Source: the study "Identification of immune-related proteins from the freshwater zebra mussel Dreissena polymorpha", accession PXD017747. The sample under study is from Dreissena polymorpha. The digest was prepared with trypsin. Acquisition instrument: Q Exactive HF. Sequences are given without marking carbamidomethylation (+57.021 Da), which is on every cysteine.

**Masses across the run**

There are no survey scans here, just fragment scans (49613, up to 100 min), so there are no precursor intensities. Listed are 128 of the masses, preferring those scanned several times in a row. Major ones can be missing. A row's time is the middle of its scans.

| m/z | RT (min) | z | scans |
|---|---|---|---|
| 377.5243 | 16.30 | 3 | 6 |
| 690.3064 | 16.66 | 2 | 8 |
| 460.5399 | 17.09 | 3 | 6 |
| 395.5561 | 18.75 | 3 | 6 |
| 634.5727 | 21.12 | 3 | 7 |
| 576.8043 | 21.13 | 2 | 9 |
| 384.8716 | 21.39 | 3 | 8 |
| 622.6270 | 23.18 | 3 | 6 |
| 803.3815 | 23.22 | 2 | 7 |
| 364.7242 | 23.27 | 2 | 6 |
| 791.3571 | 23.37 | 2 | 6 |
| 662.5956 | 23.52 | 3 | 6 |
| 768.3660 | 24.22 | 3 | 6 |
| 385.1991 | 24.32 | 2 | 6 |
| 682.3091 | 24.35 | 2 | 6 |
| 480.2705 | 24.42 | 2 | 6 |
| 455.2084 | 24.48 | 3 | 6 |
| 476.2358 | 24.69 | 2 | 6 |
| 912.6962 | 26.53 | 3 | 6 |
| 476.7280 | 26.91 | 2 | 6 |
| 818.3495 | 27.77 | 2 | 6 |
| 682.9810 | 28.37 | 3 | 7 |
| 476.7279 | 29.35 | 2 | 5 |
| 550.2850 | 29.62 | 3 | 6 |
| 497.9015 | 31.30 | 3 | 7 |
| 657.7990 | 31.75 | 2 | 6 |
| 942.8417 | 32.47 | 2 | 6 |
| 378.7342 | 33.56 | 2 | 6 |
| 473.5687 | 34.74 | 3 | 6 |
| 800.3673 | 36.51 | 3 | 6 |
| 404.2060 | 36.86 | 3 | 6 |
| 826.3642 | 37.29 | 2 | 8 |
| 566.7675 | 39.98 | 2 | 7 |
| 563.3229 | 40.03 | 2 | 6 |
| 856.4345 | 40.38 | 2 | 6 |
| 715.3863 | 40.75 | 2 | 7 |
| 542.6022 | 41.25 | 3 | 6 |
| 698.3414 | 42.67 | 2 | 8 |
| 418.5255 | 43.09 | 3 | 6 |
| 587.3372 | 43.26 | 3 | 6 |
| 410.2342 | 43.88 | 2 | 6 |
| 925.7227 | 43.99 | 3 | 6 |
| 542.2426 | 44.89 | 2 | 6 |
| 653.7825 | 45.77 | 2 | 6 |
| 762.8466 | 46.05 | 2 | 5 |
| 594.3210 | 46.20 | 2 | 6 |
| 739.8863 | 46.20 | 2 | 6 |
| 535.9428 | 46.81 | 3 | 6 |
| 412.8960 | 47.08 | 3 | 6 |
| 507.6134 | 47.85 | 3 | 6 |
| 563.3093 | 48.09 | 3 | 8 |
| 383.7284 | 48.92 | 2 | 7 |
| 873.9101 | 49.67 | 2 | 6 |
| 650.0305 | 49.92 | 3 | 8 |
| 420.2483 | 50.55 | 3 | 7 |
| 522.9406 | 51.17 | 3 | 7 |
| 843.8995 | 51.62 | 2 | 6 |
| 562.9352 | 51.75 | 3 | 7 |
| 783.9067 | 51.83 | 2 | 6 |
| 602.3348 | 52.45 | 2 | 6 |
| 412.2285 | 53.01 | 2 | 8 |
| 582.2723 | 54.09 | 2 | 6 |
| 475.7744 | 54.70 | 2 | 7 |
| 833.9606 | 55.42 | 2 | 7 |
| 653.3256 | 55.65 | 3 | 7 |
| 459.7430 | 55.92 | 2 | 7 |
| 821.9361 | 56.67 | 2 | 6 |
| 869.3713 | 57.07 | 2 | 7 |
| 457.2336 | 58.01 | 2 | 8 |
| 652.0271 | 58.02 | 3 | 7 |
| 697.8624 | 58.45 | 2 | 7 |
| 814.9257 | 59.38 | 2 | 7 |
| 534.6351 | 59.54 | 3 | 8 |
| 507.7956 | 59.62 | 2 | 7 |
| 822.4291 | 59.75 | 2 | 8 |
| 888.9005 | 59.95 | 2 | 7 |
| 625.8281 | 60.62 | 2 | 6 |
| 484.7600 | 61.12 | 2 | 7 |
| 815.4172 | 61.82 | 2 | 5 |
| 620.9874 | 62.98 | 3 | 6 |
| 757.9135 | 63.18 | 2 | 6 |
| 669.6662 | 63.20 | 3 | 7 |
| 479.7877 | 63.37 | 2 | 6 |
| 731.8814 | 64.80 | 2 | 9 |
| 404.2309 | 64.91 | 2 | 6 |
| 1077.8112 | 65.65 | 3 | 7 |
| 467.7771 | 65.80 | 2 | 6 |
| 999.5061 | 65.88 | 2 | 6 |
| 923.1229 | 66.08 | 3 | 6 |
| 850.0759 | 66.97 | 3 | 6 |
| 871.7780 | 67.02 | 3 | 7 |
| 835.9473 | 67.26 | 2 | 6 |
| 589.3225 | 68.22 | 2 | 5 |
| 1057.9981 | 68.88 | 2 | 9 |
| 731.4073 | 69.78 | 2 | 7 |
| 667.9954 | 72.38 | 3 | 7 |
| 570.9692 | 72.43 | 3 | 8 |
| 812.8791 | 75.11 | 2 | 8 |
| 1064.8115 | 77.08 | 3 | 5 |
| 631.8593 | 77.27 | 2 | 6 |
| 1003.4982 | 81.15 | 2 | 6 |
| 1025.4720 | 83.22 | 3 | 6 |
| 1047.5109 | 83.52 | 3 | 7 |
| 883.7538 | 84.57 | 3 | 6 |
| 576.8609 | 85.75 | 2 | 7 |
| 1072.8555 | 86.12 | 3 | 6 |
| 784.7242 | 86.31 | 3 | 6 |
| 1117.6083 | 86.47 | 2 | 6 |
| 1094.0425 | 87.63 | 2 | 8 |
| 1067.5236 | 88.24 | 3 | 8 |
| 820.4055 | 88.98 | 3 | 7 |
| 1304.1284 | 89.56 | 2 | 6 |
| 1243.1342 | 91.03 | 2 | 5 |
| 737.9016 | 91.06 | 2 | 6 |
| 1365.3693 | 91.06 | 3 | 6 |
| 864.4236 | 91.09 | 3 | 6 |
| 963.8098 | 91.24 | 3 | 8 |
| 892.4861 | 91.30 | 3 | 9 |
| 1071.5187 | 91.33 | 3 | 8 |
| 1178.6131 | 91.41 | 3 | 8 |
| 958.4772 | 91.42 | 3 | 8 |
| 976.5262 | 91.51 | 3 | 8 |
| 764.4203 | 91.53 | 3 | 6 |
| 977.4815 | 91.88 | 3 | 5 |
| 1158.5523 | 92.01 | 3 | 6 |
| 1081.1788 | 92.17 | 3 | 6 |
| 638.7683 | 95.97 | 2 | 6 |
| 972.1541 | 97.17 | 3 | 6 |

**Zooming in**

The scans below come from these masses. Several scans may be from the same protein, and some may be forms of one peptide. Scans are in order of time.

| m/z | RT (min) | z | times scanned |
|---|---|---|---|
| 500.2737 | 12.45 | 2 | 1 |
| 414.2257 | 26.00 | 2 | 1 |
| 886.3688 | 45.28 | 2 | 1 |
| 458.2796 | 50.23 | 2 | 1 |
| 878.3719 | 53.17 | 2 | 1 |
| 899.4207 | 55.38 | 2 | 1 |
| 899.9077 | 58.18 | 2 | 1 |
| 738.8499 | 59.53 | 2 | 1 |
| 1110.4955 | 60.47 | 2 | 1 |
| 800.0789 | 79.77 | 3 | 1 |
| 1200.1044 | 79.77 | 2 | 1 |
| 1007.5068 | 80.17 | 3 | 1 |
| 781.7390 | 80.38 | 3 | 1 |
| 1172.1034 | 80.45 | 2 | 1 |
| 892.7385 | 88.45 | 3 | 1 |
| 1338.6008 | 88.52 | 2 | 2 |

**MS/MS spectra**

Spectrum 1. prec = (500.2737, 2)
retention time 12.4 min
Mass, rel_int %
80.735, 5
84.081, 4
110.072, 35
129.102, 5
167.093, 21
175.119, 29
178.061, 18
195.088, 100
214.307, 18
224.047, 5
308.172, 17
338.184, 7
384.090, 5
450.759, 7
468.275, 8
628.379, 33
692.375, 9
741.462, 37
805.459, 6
Peptide matches:
#1 GHIM[Oxidation]ELKR, probable
Protein: Sushi, von Willebrand factor type A, EGF and pentraxin domain-containing protein 1 (DPMN_082738, A0A9D3Y9T2)
Interpreted peaks: 84.081: imm. K-NH3; 110.072: imm. H; 167.093: a(2); 175.119: y(1); 195.088: b(2); 308.172: b(3); 468.275: prec-CH4SO++; 628.379: y(5)-CH4SO; 692.375: y(5); 741.462: y(6)-CH4SO; 805.459: y(6)

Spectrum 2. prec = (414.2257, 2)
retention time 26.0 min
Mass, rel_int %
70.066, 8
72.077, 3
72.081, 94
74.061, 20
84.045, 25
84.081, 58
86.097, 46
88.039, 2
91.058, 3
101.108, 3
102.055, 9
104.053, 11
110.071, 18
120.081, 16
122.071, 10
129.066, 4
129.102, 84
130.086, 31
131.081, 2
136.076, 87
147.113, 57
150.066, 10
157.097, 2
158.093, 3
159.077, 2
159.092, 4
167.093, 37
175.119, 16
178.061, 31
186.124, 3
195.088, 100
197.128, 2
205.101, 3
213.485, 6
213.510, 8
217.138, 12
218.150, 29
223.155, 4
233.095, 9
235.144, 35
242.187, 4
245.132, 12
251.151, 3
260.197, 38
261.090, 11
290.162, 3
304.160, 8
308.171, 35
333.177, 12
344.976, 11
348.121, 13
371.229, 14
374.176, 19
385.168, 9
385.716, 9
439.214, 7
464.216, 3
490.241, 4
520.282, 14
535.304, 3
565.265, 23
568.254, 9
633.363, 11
Compared with scan 1, this peptide measures about 172.10 Da lighter. Shared peaks include that scan's b(2) and b(3). Shifted by that mass: that scan's y(5) to 520.282 (y(4) here), y(6) to 633.363 (y(5) here).
Peptide matches:
#1 GHIMELK, confident
Protein: Sushi, von Willebrand factor type A, EGF and pentraxin domain-containing protein 1 (DPMN_082738, A0A9D3Y9T2)
Interpreted peaks: 84.045: imm. E-H2O; 84.081: imm. K-NH3; 86.097: imm. L/I; 101.108: imm. K; 102.055: imm. E; 104.053: imm. M; 110.071: imm. H; 129.102: y(1)-H2O; 130.086: y(1)-NH3; 147.113: y(1); 167.093: a(2); 195.088: b(2); 242.187: y(2)-H2O; 260.197: y(2); 290.162: b(3)-H2O; 308.171: b(3); 371.229: y(3)-H2O; 374.176: IME internal; 385.716: y(6)++; 439.214: b(4); 520.282: y(4); 568.254: b(5); 633.363: y(5)

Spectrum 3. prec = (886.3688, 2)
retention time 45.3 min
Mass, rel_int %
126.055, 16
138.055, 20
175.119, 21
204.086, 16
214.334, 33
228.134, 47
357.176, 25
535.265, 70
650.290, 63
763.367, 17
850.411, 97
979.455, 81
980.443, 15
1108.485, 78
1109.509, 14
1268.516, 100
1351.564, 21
Peptide matches:
#1 INEM[Oxidation]CEESLDCSIR, confident
Protein: a variant or close relative of Sushi, von Willebrand factor type A, EGF and pentraxin domain-containing protein 1 (DPMN_082738, A0A9D3Y9T2)
Interpreted peaks: 175.119: y(1); 228.134: b(2); 357.176: b(3); 535.265: y(4); 650.290: y(5); 763.367: y(6); 850.411: y(7); 979.455: y(8); 1108.485: y(9); 1268.516: y(10); 1351.564: y(11)-CH4SO

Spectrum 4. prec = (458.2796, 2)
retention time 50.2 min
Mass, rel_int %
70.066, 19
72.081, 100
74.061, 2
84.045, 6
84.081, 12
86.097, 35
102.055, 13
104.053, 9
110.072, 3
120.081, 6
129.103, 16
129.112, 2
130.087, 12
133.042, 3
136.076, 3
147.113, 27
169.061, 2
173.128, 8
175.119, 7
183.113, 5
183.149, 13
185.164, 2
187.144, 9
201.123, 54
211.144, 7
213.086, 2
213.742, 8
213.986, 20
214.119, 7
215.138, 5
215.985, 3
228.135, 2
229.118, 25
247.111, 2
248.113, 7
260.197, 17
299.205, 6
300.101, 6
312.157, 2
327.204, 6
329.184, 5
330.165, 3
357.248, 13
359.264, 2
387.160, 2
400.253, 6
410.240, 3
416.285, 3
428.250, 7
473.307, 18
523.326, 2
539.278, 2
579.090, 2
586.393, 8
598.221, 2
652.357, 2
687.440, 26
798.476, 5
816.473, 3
Peptide matches:
#1 VETLGGVLK, confident
Protein: Sushi, von Willebrand factor type A, EGF and pentraxin domain-containing protein 1 (DPMN_082738, A0A9D3Y9T2)
Interpreted peaks: 72.081: imm. V; 74.061: imm. T; 84.045: imm. E-H2O; 84.081: imm. K-NH3; 86.097: imm. L/I; 102.055: imm. E; 129.103: y(1)-H2O; 130.087: y(1)-NH3; 147.113: y(1); 187.144: TL-CO internal; 201.123: a(2); 214.119: GGV internal; 215.138: TL internal; 228.135: LGG internal; 229.118: b(2); 260.197: y(2); 312.157: b(3)-H2O; 327.204: LGGV internal; 329.184: TLGG internal; 330.165: b(3); 359.264: y(3); 416.285: y(4); 473.307: y(5); 539.278: b(6)-H2O; 586.393: y(6); 687.440: y(7); 798.476: y(8)-H2O; 816.473: y(8)

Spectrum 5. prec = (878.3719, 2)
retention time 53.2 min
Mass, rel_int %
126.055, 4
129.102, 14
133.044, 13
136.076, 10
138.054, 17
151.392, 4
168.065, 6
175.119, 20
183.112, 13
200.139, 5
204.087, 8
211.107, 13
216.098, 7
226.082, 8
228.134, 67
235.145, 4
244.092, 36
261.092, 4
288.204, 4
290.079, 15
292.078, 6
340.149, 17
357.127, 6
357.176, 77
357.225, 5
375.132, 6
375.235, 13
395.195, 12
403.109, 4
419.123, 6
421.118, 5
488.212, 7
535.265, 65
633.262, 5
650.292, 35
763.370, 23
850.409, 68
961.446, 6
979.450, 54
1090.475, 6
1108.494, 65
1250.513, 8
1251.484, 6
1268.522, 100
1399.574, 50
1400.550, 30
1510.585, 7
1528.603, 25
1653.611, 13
Relative to scan 3, this peptide measures about 15.99 Da lighter. The peaks in common include that scan's y(1), y(4), y(5), y(6), y(7), y(8), y(9) and y(10).
Peptide matches:
#1 INEMCEESLDCSIR, confident
Protein: a variant or close relative of Sushi, von Willebrand factor type A, EGF and pentraxin domain-containing protein 1 (DPMN_082738, A0A9D3Y9T2)
Interpreted peaks: 133.044: imm. C(cam); 175.119: y(1); 200.139: a(2); 211.107: b(2)-NH3; 216.098: NE-CO internal; 226.082: NE-H2O internal; 228.134: b(2); 244.092: NE internal; 261.092: EM internal; 288.204: y(2); 290.079: CE internal; 292.078: MC internal; 340.149: b(3)-NH3; 357.176: b(3); 357.225: y(3)-H2O; 375.132: NEM internal; 375.235: y(3); 403.109: EMC-H2O internal; 419.123: CEE internal; 421.118: EMC internal; 488.212: b(4); 535.265: y(4); 633.262: y(5)-NH3; 650.292: y(5); 763.370: y(6); 850.409: y(7); 961.446: y(8)-H2O; 979.450: y(8); 1090.475: y(9)-H2O; 1108.494: y(9); 1250.513: y(10)-H2O; 1251.484: y(10)-NH3; 1268.522: y(10); 1399.574: y(11); 1510.585: y(12)-H2O; 1528.603: y(12)

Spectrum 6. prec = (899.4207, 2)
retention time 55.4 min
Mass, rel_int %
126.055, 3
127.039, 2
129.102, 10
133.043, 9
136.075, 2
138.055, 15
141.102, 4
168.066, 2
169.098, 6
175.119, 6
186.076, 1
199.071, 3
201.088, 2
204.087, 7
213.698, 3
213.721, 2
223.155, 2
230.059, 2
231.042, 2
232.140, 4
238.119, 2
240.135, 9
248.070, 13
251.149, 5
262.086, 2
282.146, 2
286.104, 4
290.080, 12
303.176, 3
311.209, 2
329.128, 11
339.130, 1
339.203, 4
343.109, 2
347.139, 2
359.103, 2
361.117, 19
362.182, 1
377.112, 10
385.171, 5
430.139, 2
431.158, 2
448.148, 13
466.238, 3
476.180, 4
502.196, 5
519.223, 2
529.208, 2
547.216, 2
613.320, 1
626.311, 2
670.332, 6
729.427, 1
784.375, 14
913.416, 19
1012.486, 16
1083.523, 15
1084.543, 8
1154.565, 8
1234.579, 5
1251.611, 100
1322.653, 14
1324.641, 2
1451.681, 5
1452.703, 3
Peptide matches:
#1 VSCEAPAAVENGFYAGR, probable
Protein: a variant or close relative of Sushi, von Willebrand factor type A, EGF and pentraxin domain-containing protein 1 (DPMN_082738, A0A9D3Y9T2)
Interpreted peaks: 133.043: imm. C(cam); 136.075: imm. Y; 169.098: b(2)-H2O; 175.119: y(1); 201.088: EA internal; 230.059: SC-H2O internal; 232.140: y(2); 240.135: APA internal; 248.070: SC internal; 262.086: CE-CO internal; 290.080: CE internal; 303.176: y(3); 329.128: b(3)-H2O; 339.203: PAAV internal; 343.109: CEA-H2O internal; 347.139: b(3); 359.103: SCE-H2O internal; 361.117: CEA internal; 377.112: SCE internal; 448.148: SCEA internal; 466.238: y(4); 476.180: b(4); 519.223: a(5); 529.208: b(5)-H2O; 547.216: b(5); 626.311: y(12)++; 670.332: y(6); 784.375: y(7); 913.416: y(8); 1012.486: y(9); 1083.523: y(10); 1154.565: y(11); 1234.579: y(12)-NH3; 1251.611: y(12); 1322.653: y(13); 1451.681: y(14)

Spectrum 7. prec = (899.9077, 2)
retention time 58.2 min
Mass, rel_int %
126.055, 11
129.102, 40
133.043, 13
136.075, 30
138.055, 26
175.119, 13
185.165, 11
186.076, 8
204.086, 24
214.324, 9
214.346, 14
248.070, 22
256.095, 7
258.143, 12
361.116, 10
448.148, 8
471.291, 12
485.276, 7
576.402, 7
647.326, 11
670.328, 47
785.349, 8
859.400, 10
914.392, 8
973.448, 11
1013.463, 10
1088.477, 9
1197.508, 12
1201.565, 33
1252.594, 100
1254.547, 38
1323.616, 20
Against scan 6, the neutral mass is about 0.97 Da heavier. Recurring here: that scan's y(1) and y(6). Moved by the same mass: that scan's y(7) to 785.349, y(8) to 914.392, y(9) to 1013.463, y(12) to 1252.594, y(13) to 1323.616.
Peptide matches:
#1 VSCEAPAAVEN[Deamidated]GFYAGR, probable
Protein: a variant or close relative of Sushi, von Willebrand factor type A, EGF and pentraxin domain-containing protein 1 (DPMN_082738, A0A9D3Y9T2)
Interpreted peaks: 133.043: imm. C(cam); 136.075: imm. Y; 175.119: y(1); 361.116: CEA internal; 448.148: SCEA internal; 670.328: y(6); 785.349: y(7); 914.392: y(8); 1013.463: y(9); 1252.594: y(12); 1323.616: y(13)

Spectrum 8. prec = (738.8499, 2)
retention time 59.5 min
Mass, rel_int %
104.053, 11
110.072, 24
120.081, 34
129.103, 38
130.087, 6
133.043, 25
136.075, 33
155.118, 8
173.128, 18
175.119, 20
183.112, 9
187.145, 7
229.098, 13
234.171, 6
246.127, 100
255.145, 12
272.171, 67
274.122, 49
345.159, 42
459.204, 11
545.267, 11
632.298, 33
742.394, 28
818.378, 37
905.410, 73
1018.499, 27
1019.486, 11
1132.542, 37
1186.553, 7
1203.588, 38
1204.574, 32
Peptide matches:
#1 CLANLSWSGSEPR, confident
Protein: a variant or close relative of Sushi, von Willebrand factor type A, EGF and pentraxin domain-containing protein 1 (DPMN_082738, A0A9D3Y9T2)
Interpreted peaks: 133.043: a(1); 175.119: y(1); 246.127: a(2); 255.145: y(2)-NH3; 272.171: y(2); 274.122: b(2); 345.159: b(3); 459.204: b(4); 545.267: y(5); 632.298: y(6); 818.378: y(7); 905.410: y(8); 1018.499: y(9); 1132.542: y(10); 1186.553: y(11)-NH3; 1203.588: y(11)

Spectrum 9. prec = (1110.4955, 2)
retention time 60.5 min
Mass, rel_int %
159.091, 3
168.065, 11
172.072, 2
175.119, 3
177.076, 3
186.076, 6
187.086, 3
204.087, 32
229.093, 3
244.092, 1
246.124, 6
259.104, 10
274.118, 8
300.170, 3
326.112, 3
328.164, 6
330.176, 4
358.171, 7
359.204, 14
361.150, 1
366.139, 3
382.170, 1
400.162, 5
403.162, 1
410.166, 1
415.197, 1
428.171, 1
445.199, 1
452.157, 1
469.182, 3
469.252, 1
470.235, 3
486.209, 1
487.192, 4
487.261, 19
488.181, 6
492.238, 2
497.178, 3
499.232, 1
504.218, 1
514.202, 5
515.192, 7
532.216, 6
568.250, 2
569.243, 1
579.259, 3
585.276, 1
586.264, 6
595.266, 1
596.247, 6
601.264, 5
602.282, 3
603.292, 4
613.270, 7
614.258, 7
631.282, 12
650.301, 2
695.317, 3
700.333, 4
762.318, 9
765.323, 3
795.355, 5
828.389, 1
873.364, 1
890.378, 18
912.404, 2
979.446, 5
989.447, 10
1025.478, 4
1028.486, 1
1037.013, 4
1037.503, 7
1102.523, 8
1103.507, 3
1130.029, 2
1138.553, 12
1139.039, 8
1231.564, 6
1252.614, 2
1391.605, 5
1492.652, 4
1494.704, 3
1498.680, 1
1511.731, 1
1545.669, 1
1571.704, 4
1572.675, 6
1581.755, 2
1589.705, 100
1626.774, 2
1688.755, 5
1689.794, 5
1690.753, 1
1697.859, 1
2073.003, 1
Peptide matches:
#1 SWSGNVPTCELVQCDQPSR, confident
Protein: a variant or close relative of Sushi, von Willebrand factor type A, EGF and pentraxin domain-containing protein 1 (DPMN_082738, A0A9D3Y9T2)
Interpreted peaks: 159.091: imm. W; 172.072: GN internal; 175.119: y(1); 244.092: DQ internal; 246.124: a(2); 259.104: SGN internal; 274.118: b(2); 358.171: SGNV internal; 359.204: y(3); 361.150: b(3); 400.162: b(4)-H2O; 403.162: CEL internal; 469.252: y(4)-H2O; 470.235: y(4)-NH3; 487.261: y(4); 488.181: PTCE internal; 504.218: a(5); 514.202: b(5)-H2O; 515.192: b(5)-NH3; 532.216: b(5); 601.264: PTCEL internal; 603.292: a(6); 613.270: b(6)-H2O; 614.258: b(6)-NH3; 631.282: b(6); 700.333: PTCELV internal; 762.318: y(6); 795.355: y(13)++; 890.378: y(7); 989.447: y(8); 1102.523: y(9); 1391.605: y(11); 1492.652: y(12); 1571.704: y(13)-H2O; 1572.675: y(13)-NH3; 1589.705: y(13)

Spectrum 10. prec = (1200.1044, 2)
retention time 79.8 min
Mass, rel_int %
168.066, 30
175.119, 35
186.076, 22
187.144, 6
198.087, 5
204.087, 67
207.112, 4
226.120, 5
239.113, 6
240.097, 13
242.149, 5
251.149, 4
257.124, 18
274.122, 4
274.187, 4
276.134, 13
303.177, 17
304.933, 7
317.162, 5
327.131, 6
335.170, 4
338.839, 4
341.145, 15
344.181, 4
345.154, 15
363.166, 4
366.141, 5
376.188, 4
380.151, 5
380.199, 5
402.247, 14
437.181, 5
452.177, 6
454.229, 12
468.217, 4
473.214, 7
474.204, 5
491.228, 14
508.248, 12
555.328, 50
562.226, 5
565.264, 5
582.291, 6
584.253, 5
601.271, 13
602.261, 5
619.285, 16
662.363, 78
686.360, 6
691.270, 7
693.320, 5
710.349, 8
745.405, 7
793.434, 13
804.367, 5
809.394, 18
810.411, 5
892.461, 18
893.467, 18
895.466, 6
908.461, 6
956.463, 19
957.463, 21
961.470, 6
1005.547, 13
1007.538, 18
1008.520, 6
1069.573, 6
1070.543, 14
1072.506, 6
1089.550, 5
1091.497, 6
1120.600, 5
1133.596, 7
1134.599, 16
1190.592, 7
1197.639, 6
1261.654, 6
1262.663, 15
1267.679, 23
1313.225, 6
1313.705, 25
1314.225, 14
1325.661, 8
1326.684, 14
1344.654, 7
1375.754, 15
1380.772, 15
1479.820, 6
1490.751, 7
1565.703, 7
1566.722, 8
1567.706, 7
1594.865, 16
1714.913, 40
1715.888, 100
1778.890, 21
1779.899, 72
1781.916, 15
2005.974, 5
Peptide matches:
#1 STMNQEIDVIFLVDSSTSVGKK via the M+1 peak, probable
Protein: Sushi, von Willebrand factor type A, EGF and pentraxin domain-containing protein 1 (DPMN_082738, A0A9D3Y9T2)
Interpreted peaks: 562.226: b(5); 691.270: b(6); 793.434: y(8); 804.367: b(7); 908.461: y(9); 1007.538: y(10); 1120.600: y(11); 1190.592: prec-H2O++; 1267.679: y(12); 1380.772: y(13); 1479.820: y(14); 1490.751: b(13); 1594.865: y(15)

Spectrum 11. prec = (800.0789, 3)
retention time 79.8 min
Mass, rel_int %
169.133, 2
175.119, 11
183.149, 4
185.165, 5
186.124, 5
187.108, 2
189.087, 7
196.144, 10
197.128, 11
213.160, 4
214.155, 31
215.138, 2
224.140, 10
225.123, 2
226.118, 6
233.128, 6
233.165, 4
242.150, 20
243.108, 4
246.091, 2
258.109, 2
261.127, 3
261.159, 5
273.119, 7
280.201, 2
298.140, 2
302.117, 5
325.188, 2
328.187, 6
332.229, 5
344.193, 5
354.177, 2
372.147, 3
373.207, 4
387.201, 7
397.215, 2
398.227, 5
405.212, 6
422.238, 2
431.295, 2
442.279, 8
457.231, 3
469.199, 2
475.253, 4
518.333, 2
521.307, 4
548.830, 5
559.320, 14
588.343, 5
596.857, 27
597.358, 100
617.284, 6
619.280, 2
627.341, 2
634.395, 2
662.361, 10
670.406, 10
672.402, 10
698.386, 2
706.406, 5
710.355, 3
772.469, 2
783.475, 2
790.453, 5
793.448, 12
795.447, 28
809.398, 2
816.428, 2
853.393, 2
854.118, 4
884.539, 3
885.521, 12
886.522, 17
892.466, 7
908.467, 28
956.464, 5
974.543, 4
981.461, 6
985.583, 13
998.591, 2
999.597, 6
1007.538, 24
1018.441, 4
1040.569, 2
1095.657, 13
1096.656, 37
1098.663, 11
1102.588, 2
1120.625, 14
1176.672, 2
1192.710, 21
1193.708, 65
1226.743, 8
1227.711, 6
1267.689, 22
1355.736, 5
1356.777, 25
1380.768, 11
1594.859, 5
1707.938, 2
Peptide matches:
#1 STMNQEIDVIFLVDSSTSVGKK, confident
Protein: Sushi, von Willebrand factor type A, EGF and pentraxin domain-containing protein 1 (DPMN_082738, A0A9D3Y9T2)
Interpreted peaks: 189.087: b(2); 302.117: b(3)-H2O; 332.229: y(3); 431.295: y(4); 518.333: y(5); 706.406: y(7); 793.448: y(8); 908.467: y(9); 1007.538: y(10); 1018.441: b(9); 1120.625: y(11); 1267.689: y(12); 1380.768: y(13); 1594.859: y(15); 1707.938: y(16)

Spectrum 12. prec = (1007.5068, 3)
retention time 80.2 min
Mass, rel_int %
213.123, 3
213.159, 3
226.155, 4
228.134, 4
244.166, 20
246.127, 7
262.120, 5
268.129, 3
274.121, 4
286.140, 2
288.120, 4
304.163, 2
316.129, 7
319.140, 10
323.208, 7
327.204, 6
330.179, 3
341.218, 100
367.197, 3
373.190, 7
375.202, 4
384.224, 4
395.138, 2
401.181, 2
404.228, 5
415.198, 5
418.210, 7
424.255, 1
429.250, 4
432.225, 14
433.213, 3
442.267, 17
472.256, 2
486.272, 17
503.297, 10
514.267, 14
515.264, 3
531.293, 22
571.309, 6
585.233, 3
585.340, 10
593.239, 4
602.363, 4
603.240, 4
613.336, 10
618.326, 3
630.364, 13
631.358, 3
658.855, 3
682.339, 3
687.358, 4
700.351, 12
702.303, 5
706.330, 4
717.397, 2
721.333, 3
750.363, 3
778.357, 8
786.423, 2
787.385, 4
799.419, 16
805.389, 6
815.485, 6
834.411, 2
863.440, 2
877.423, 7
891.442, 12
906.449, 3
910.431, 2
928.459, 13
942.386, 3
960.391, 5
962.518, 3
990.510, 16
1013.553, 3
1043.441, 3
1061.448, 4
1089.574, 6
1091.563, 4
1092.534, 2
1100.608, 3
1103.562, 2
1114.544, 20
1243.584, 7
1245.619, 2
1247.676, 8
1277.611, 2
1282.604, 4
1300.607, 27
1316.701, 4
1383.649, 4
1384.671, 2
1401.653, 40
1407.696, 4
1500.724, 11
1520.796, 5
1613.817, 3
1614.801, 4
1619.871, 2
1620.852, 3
Peptide matches:
#1 VGFNLVGKPTSFCLVTGEWEVEETPPK, confident
Protein: a variant or close relative of Sushi, von Willebrand factor type A, EGF and pentraxin domain-containing protein 1 (DPMN_082738, A0A9D3Y9T2)
Interpreted peaks: 213.123: y(4)-NH3++; 213.159: LV internal; 226.155: y(2)-H2O; 228.134: NL internal; 244.166: y(2); 246.127: CL-CO internal; 262.120: FN internal; 268.129: PTS-H2O internal; 274.121: CL internal; 286.140: PTS internal; 288.120: TGE internal; 304.163: b(3); 316.129: EW internal; 319.140: GFN internal; 323.208: y(3)-H2O; 327.204: NLV internal; 341.218: y(3); 373.190: CLV internal; 375.202: FNL internal; 384.224: NLVG internal; 395.138: SFC internal; 401.181: b(4)-NH3; 415.198: WEV internal; 418.210: b(4); 424.255: y(4)-H2O; 432.225: GFNL internal; 442.267: y(4); 503.297: a(5); 514.267: b(5)-NH3; 531.293: b(5); 571.309: y(5); 593.239: PTSFC internal; 602.363: a(6); 613.336: b(6)-NH3; 630.364: b(6); 682.339: y(6)-H2O; 700.351: y(6); 799.419: y(7); 815.485: b(8); 906.449: y(24)+++; 928.459: y(8); 1100.608: b(11); 1114.544: y(9); 1243.584: y(10); 1245.619: y(22)++; 1247.676: b(12); 1282.604: y(11)-H2O; 1300.607: y(11); 1383.649: y(12)-H2O; 1401.653: y(12); 1407.696: b(13); 1500.724: y(13); 1520.796: b(14); 1613.817: y(14); 1619.871: b(15)

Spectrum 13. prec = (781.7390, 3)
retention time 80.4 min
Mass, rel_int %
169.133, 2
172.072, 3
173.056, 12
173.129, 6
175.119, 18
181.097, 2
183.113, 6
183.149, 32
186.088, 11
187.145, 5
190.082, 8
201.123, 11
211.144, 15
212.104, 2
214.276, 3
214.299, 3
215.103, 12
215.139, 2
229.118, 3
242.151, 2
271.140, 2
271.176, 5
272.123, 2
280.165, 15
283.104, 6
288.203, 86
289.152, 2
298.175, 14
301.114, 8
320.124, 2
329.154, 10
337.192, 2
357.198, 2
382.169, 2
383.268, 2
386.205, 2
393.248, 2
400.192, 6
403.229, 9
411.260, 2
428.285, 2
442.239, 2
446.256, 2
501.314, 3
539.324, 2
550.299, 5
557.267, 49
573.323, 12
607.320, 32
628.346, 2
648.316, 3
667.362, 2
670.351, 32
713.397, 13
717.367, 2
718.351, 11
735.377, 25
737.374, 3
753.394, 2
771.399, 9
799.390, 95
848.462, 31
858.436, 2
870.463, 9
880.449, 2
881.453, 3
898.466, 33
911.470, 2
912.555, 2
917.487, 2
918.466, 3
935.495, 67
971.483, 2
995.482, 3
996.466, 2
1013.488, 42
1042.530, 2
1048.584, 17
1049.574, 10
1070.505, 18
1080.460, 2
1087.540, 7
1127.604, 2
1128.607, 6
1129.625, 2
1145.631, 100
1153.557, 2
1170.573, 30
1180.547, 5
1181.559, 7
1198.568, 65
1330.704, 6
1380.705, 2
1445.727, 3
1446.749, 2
Peptide matches:
#1 RGDLDLEVDGQPLSLQGFDLR, confident
Protein: a variant or close relative of Sushi, von Willebrand factor type A, EGF and pentraxin domain-containing protein 1 (DPMN_082738, A0A9D3Y9T2)
Interpreted peaks: 173.056: GD internal; 173.129: LS-CO internal; 175.119: y(1); 183.113: LS-H2O internal; 183.149: PL-CO internal; 186.088: GQ internal; 201.123: LS internal; 211.144: PL internal; 215.103: VD internal; 229.118: DL internal; 242.151: LQ internal; 271.176: y(2)-NH3; 272.123: VDG internal; 280.165: PLS-H2O internal; 288.203: y(2); 298.175: PLS internal; 301.114: DGQ internal; 320.124: GFD internal; 329.154: b(3); 386.205: y(3)-NH3; 403.229: y(3); 411.260: PLSL internal; 442.239: b(4); 550.299: y(4); 557.267: b(5); 573.323: y(10)++; 607.320: y(5); 628.346: y(11)-H2O++; 648.316: b(12)++; 670.351: b(6); 717.367: y(6)-H2O; 718.351: y(6)-NH3; 735.377: y(6); 771.399: a(7); 799.390: b(7); 848.462: y(7); 870.463: a(8); 880.449: b(8)-H2O; 898.466: b(8); 917.487: y(8)-H2O; 918.466: y(8)-NH3; 935.495: y(8); 995.482: b(9)-H2O; 996.466: b(9)-NH3; 1013.488: b(9); 1048.584: y(9); 1070.505: b(10); 1128.607: y(10)-NH3; 1145.631: y(10); 1170.573: a(11); 1180.547: b(11)-H2O; 1181.559: b(11)-H2O isotope; 1198.568: b(11); 1330.704: y(12); 1445.727: y(13)

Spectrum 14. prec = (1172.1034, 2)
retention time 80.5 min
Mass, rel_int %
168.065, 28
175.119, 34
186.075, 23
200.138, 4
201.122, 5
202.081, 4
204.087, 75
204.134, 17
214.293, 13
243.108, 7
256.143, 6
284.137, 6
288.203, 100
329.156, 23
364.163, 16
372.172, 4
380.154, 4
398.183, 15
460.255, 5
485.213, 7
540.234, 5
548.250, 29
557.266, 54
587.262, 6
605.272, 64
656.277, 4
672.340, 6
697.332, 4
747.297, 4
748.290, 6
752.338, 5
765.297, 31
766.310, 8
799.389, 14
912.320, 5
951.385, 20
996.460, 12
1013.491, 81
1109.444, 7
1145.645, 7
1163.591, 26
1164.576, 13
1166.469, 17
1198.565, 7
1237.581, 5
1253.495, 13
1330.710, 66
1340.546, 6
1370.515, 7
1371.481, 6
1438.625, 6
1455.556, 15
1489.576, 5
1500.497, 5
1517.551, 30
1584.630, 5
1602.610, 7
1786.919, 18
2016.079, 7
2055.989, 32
The same neutral mass as scan 13, at another charge and at about the same time. The peaks in common include scan 13's b(5), b(7), b(9), b(11), y(1), y(2), y(10) and y(12).
Peptide matches:
#1 RGDLDLEVDGQPLSLQGFDLR, probable
Protein: a variant or close relative of Sushi, von Willebrand factor type A, EGF and pentraxin domain-containing protein 1 (DPMN_082738, A0A9D3Y9T2)
Interpreted peaks: 175.119: y(1); 201.122: LS internal; 288.203: y(2); 329.156: b(3); 540.234: b(5)-NH3; 557.266: b(5); 799.389: b(7); 996.460: b(9)-NH3; 1013.491: b(9); 1145.645: y(10); 1163.591: prec-NH3++; 1198.565: b(11); 1330.710: y(12); 1786.919: y(16); 2055.989: b(19)

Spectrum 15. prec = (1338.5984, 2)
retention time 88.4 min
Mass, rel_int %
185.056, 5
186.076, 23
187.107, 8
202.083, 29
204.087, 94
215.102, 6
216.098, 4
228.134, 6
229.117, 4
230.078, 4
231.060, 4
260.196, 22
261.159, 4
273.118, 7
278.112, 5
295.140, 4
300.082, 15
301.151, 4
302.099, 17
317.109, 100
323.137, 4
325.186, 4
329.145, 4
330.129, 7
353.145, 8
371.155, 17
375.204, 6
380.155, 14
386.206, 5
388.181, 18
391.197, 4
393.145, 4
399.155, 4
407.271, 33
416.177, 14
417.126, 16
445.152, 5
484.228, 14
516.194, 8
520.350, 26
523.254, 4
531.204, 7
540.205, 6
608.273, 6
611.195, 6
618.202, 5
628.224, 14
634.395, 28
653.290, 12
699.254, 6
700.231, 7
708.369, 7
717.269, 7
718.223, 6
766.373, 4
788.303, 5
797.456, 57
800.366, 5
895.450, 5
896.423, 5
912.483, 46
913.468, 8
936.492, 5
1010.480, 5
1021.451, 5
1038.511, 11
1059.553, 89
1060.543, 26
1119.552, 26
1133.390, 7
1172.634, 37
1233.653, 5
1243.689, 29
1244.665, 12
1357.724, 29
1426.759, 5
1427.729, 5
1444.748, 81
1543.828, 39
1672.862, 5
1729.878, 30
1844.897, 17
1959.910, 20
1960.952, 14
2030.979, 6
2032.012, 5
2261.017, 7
Peptide matches:
#1 SNDVDDADDGEVSNAIFDYNLFLK, confident
Protein: Sushi, von Willebrand factor type A, EGF and pentraxin domain-containing protein 1 (DPMN_082738, A0A9D3Y9T2)
Interpreted peaks: 185.056: b(2)-NH3; 187.107: VS internal; 202.083: b(2); 215.102: DV internal; 228.134: NL internal; 229.117: EV internal; 230.078: ND internal; 231.060: DD internal; 260.196: y(2); 261.159: IF internal; 273.118: SNA internal; 278.112: YN internal; 300.082: b(3)-NH3; 301.151: VSN internal; 302.099: DDA internal; 317.109: b(3); 329.145: NDV internal; 330.129: DVD internal; 375.204: NLF internal; 386.206: SNAI internal; 388.181: a(4); 391.197: YNL internal; 399.155: b(4)-NH3; 407.271: y(3); 416.177: b(4); 417.126: DDAD internal; 520.350: y(4); 531.204: b(5); 628.224: b(6)-H2O; 634.395: y(5); 699.254: b(7)-H2O; 700.231: b(7)-NH3; 717.269: b(7); 797.456: y(6); 895.450: y(7)-NH3; 912.483: y(7); 1059.553: y(8); 1133.390: b(11); 1172.634: y(9); 1243.689: y(10); 1357.724: y(11); 1426.759: y(12)-H2O; 1427.729: y(12)-NH3; 1444.748: y(12); 1543.828: y(13); 1672.862: y(14); 1729.878: y(15); 1844.897: y(16); 1959.910: y(17); 2030.979: y(18); 2261.017: y(20)

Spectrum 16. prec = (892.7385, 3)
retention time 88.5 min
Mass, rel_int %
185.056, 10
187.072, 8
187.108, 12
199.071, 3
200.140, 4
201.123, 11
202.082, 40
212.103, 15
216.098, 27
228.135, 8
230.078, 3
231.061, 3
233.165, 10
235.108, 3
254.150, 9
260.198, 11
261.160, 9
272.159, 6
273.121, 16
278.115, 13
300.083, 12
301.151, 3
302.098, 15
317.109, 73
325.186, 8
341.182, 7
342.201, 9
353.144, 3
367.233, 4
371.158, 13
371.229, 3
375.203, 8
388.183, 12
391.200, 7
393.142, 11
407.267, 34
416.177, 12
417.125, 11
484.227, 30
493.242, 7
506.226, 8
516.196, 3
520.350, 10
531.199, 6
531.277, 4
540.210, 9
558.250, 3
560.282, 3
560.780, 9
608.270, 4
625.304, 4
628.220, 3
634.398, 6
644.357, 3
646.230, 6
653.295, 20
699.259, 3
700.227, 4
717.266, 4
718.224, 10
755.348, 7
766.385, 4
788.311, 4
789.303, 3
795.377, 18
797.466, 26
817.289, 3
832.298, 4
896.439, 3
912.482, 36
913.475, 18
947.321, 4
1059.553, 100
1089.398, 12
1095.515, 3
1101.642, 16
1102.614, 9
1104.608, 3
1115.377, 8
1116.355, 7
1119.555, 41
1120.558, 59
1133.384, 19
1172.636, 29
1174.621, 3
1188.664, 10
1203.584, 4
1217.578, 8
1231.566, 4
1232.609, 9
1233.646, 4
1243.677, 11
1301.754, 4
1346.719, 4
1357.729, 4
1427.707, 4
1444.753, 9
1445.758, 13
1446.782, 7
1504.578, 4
Same neutral mass as scan 15, at another charge and at about the same time. Recurring here: that scan's y(5), y(6), y(7), y(8), y(9), y(10), y(11) and y(12).
Peptide matches:
#1 SNDVDDADDGEVSNAIFDYNLFLK, confident
Protein: Sushi, von Willebrand factor type A, EGF and pentraxin domain-containing protein 1 (DPMN_082738, A0A9D3Y9T2)
Interpreted peaks: 185.056: b(2)-NH3; 187.072: DA internal; 187.108: VS internal; 200.140: NL-CO internal; 202.082: b(2); 228.135: NL internal; 230.078: ND internal; 231.061: DD internal; 233.165: IF-CO internal; 260.198: y(2); 261.160: IF internal; 273.121: SNA internal; 278.115: YN internal; 300.083: b(3)-NH3; 301.151: VSN internal; 302.098: DDA internal; 317.109: b(3); 375.203: NLF internal; 388.183: a(4); 391.200: YNL internal; 393.142: DYN internal; 407.267: y(3); 416.177: b(4); 417.125: DDAD internal; 506.226: DYNL internal; 520.350: y(4); 531.199: b(5); 540.210: FDYN internal; 628.220: b(6)-H2O; 634.398: y(5); 646.230: b(6); 699.259: b(7)-H2O; 717.266: b(7); 797.466: y(6); 832.298: b(8); 912.482: y(7); 947.321: b(9); 1059.553: y(8); 1115.377: b(11)-H2O; 1116.355: b(11)-NH3; 1133.384: b(11); 1172.636: y(9); 1243.677: y(10); 1357.729: y(11); 1427.707: y(12)-NH3; 1444.753: y(12); 1445.758: y(12) isotope; 1504.578: b(15)

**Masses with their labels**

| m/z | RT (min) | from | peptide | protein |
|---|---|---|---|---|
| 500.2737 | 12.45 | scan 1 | GHIM[Oxidation]ELKR | Sushi, von Willebrand factor type A, EGF and pentraxin domain-containing protein 1 (A0A9D3Y9T2) |
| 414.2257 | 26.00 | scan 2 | GHIMELK | Sushi, von Willebrand factor type A, EGF and pentraxin domain-containing protein 1 (A0A9D3Y9T2) |
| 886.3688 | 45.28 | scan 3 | INEM[Oxidation]CEESLDCSIR | a variant or close relative of Sushi, von Willebrand factor type A, EGF and pentraxin domain-containing protein 1 (A0A9D3Y9T2) |
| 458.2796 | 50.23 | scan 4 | VETLGGVLK | Sushi, von Willebrand factor type A, EGF and pentraxin domain-containing protein 1 (A0A9D3Y9T2) |
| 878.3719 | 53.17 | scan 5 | INEMCEESLDCSIR | a variant or close relative of Sushi, von Willebrand factor type A, EGF and pentraxin domain-containing protein 1 (A0A9D3Y9T2) |
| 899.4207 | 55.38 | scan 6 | VSCEAPAAVENGFYAGR | a variant or close relative of Sushi, von Willebrand factor type A, EGF and pentraxin domain-containing protein 1 (A0A9D3Y9T2) |
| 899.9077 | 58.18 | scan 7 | VSCEAPAAVEN[Deamidated]GFYAGR | a variant or close relative of Sushi, von Willebrand factor type A, EGF and pentraxin domain-containing protein 1 (A0A9D3Y9T2) |
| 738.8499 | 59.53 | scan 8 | CLANLSWSGSEPR | a variant or close relative of Sushi, von Willebrand factor type A, EGF and pentraxin domain-containing protein 1 (A0A9D3Y9T2) |
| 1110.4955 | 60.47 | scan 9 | SWSGNVPTCELVQCDQPSR | a variant or close relative of Sushi, von Willebrand factor type A, EGF and pentraxin domain-containing protein 1 (A0A9D3Y9T2) |
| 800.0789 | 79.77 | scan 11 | STMNQEIDVIFLVDSSTSVGKK | Sushi, von Willebrand factor type A, EGF and pentraxin domain-containing protein 1 (A0A9D3Y9T2) |
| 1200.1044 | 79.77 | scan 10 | STMNQEIDVIFLVDSSTSVGKK via the M+1 peak | Sushi, von Willebrand factor type A, EGF and pentraxin domain-containing protein 1 (A0A9D3Y9T2) |
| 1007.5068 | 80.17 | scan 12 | VGFNLVGKPTSFCLVTGEWEVEETPPK | a variant or close relative of Sushi, von Willebrand factor type A, EGF and pentraxin domain-containing protein 1 (A0A9D3Y9T2) |
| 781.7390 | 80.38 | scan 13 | RGDLDLEVDGQPLSLQGFDLR | a variant or close relative of Sushi, von Willebrand factor type A, EGF and pentraxin domain-containing protein 1 (A0A9D3Y9T2) |
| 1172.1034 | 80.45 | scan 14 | RGDLDLEVDGQPLSLQGFDLR | a variant or close relative of Sushi, von Willebrand factor type A, EGF and pentraxin domain-containing protein 1 (A0A9D3Y9T2) |
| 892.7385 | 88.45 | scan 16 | SNDVDDADDGEVSNAIFDYNLFLK | Sushi, von Willebrand factor type A, EGF and pentraxin domain-containing protein 1 (A0A9D3Y9T2) |
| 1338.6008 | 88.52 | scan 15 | SNDVDDADDGEVSNAIFDYNLFLK | Sushi, von Willebrand factor type A, EGF and pentraxin domain-containing protein 1 (A0A9D3Y9T2) |

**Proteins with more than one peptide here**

- Scans 1, 2, 3, 4, 5, 6, 7, 8, 9, 10, 11, 12, 13, 14, 15 and 16: 11 peptides of Sushi, von Willebrand factor type A, EGF and pentraxin domain-containing protein 1 (DPMN_082738, A0A9D3Y9T2) or of its close relatives.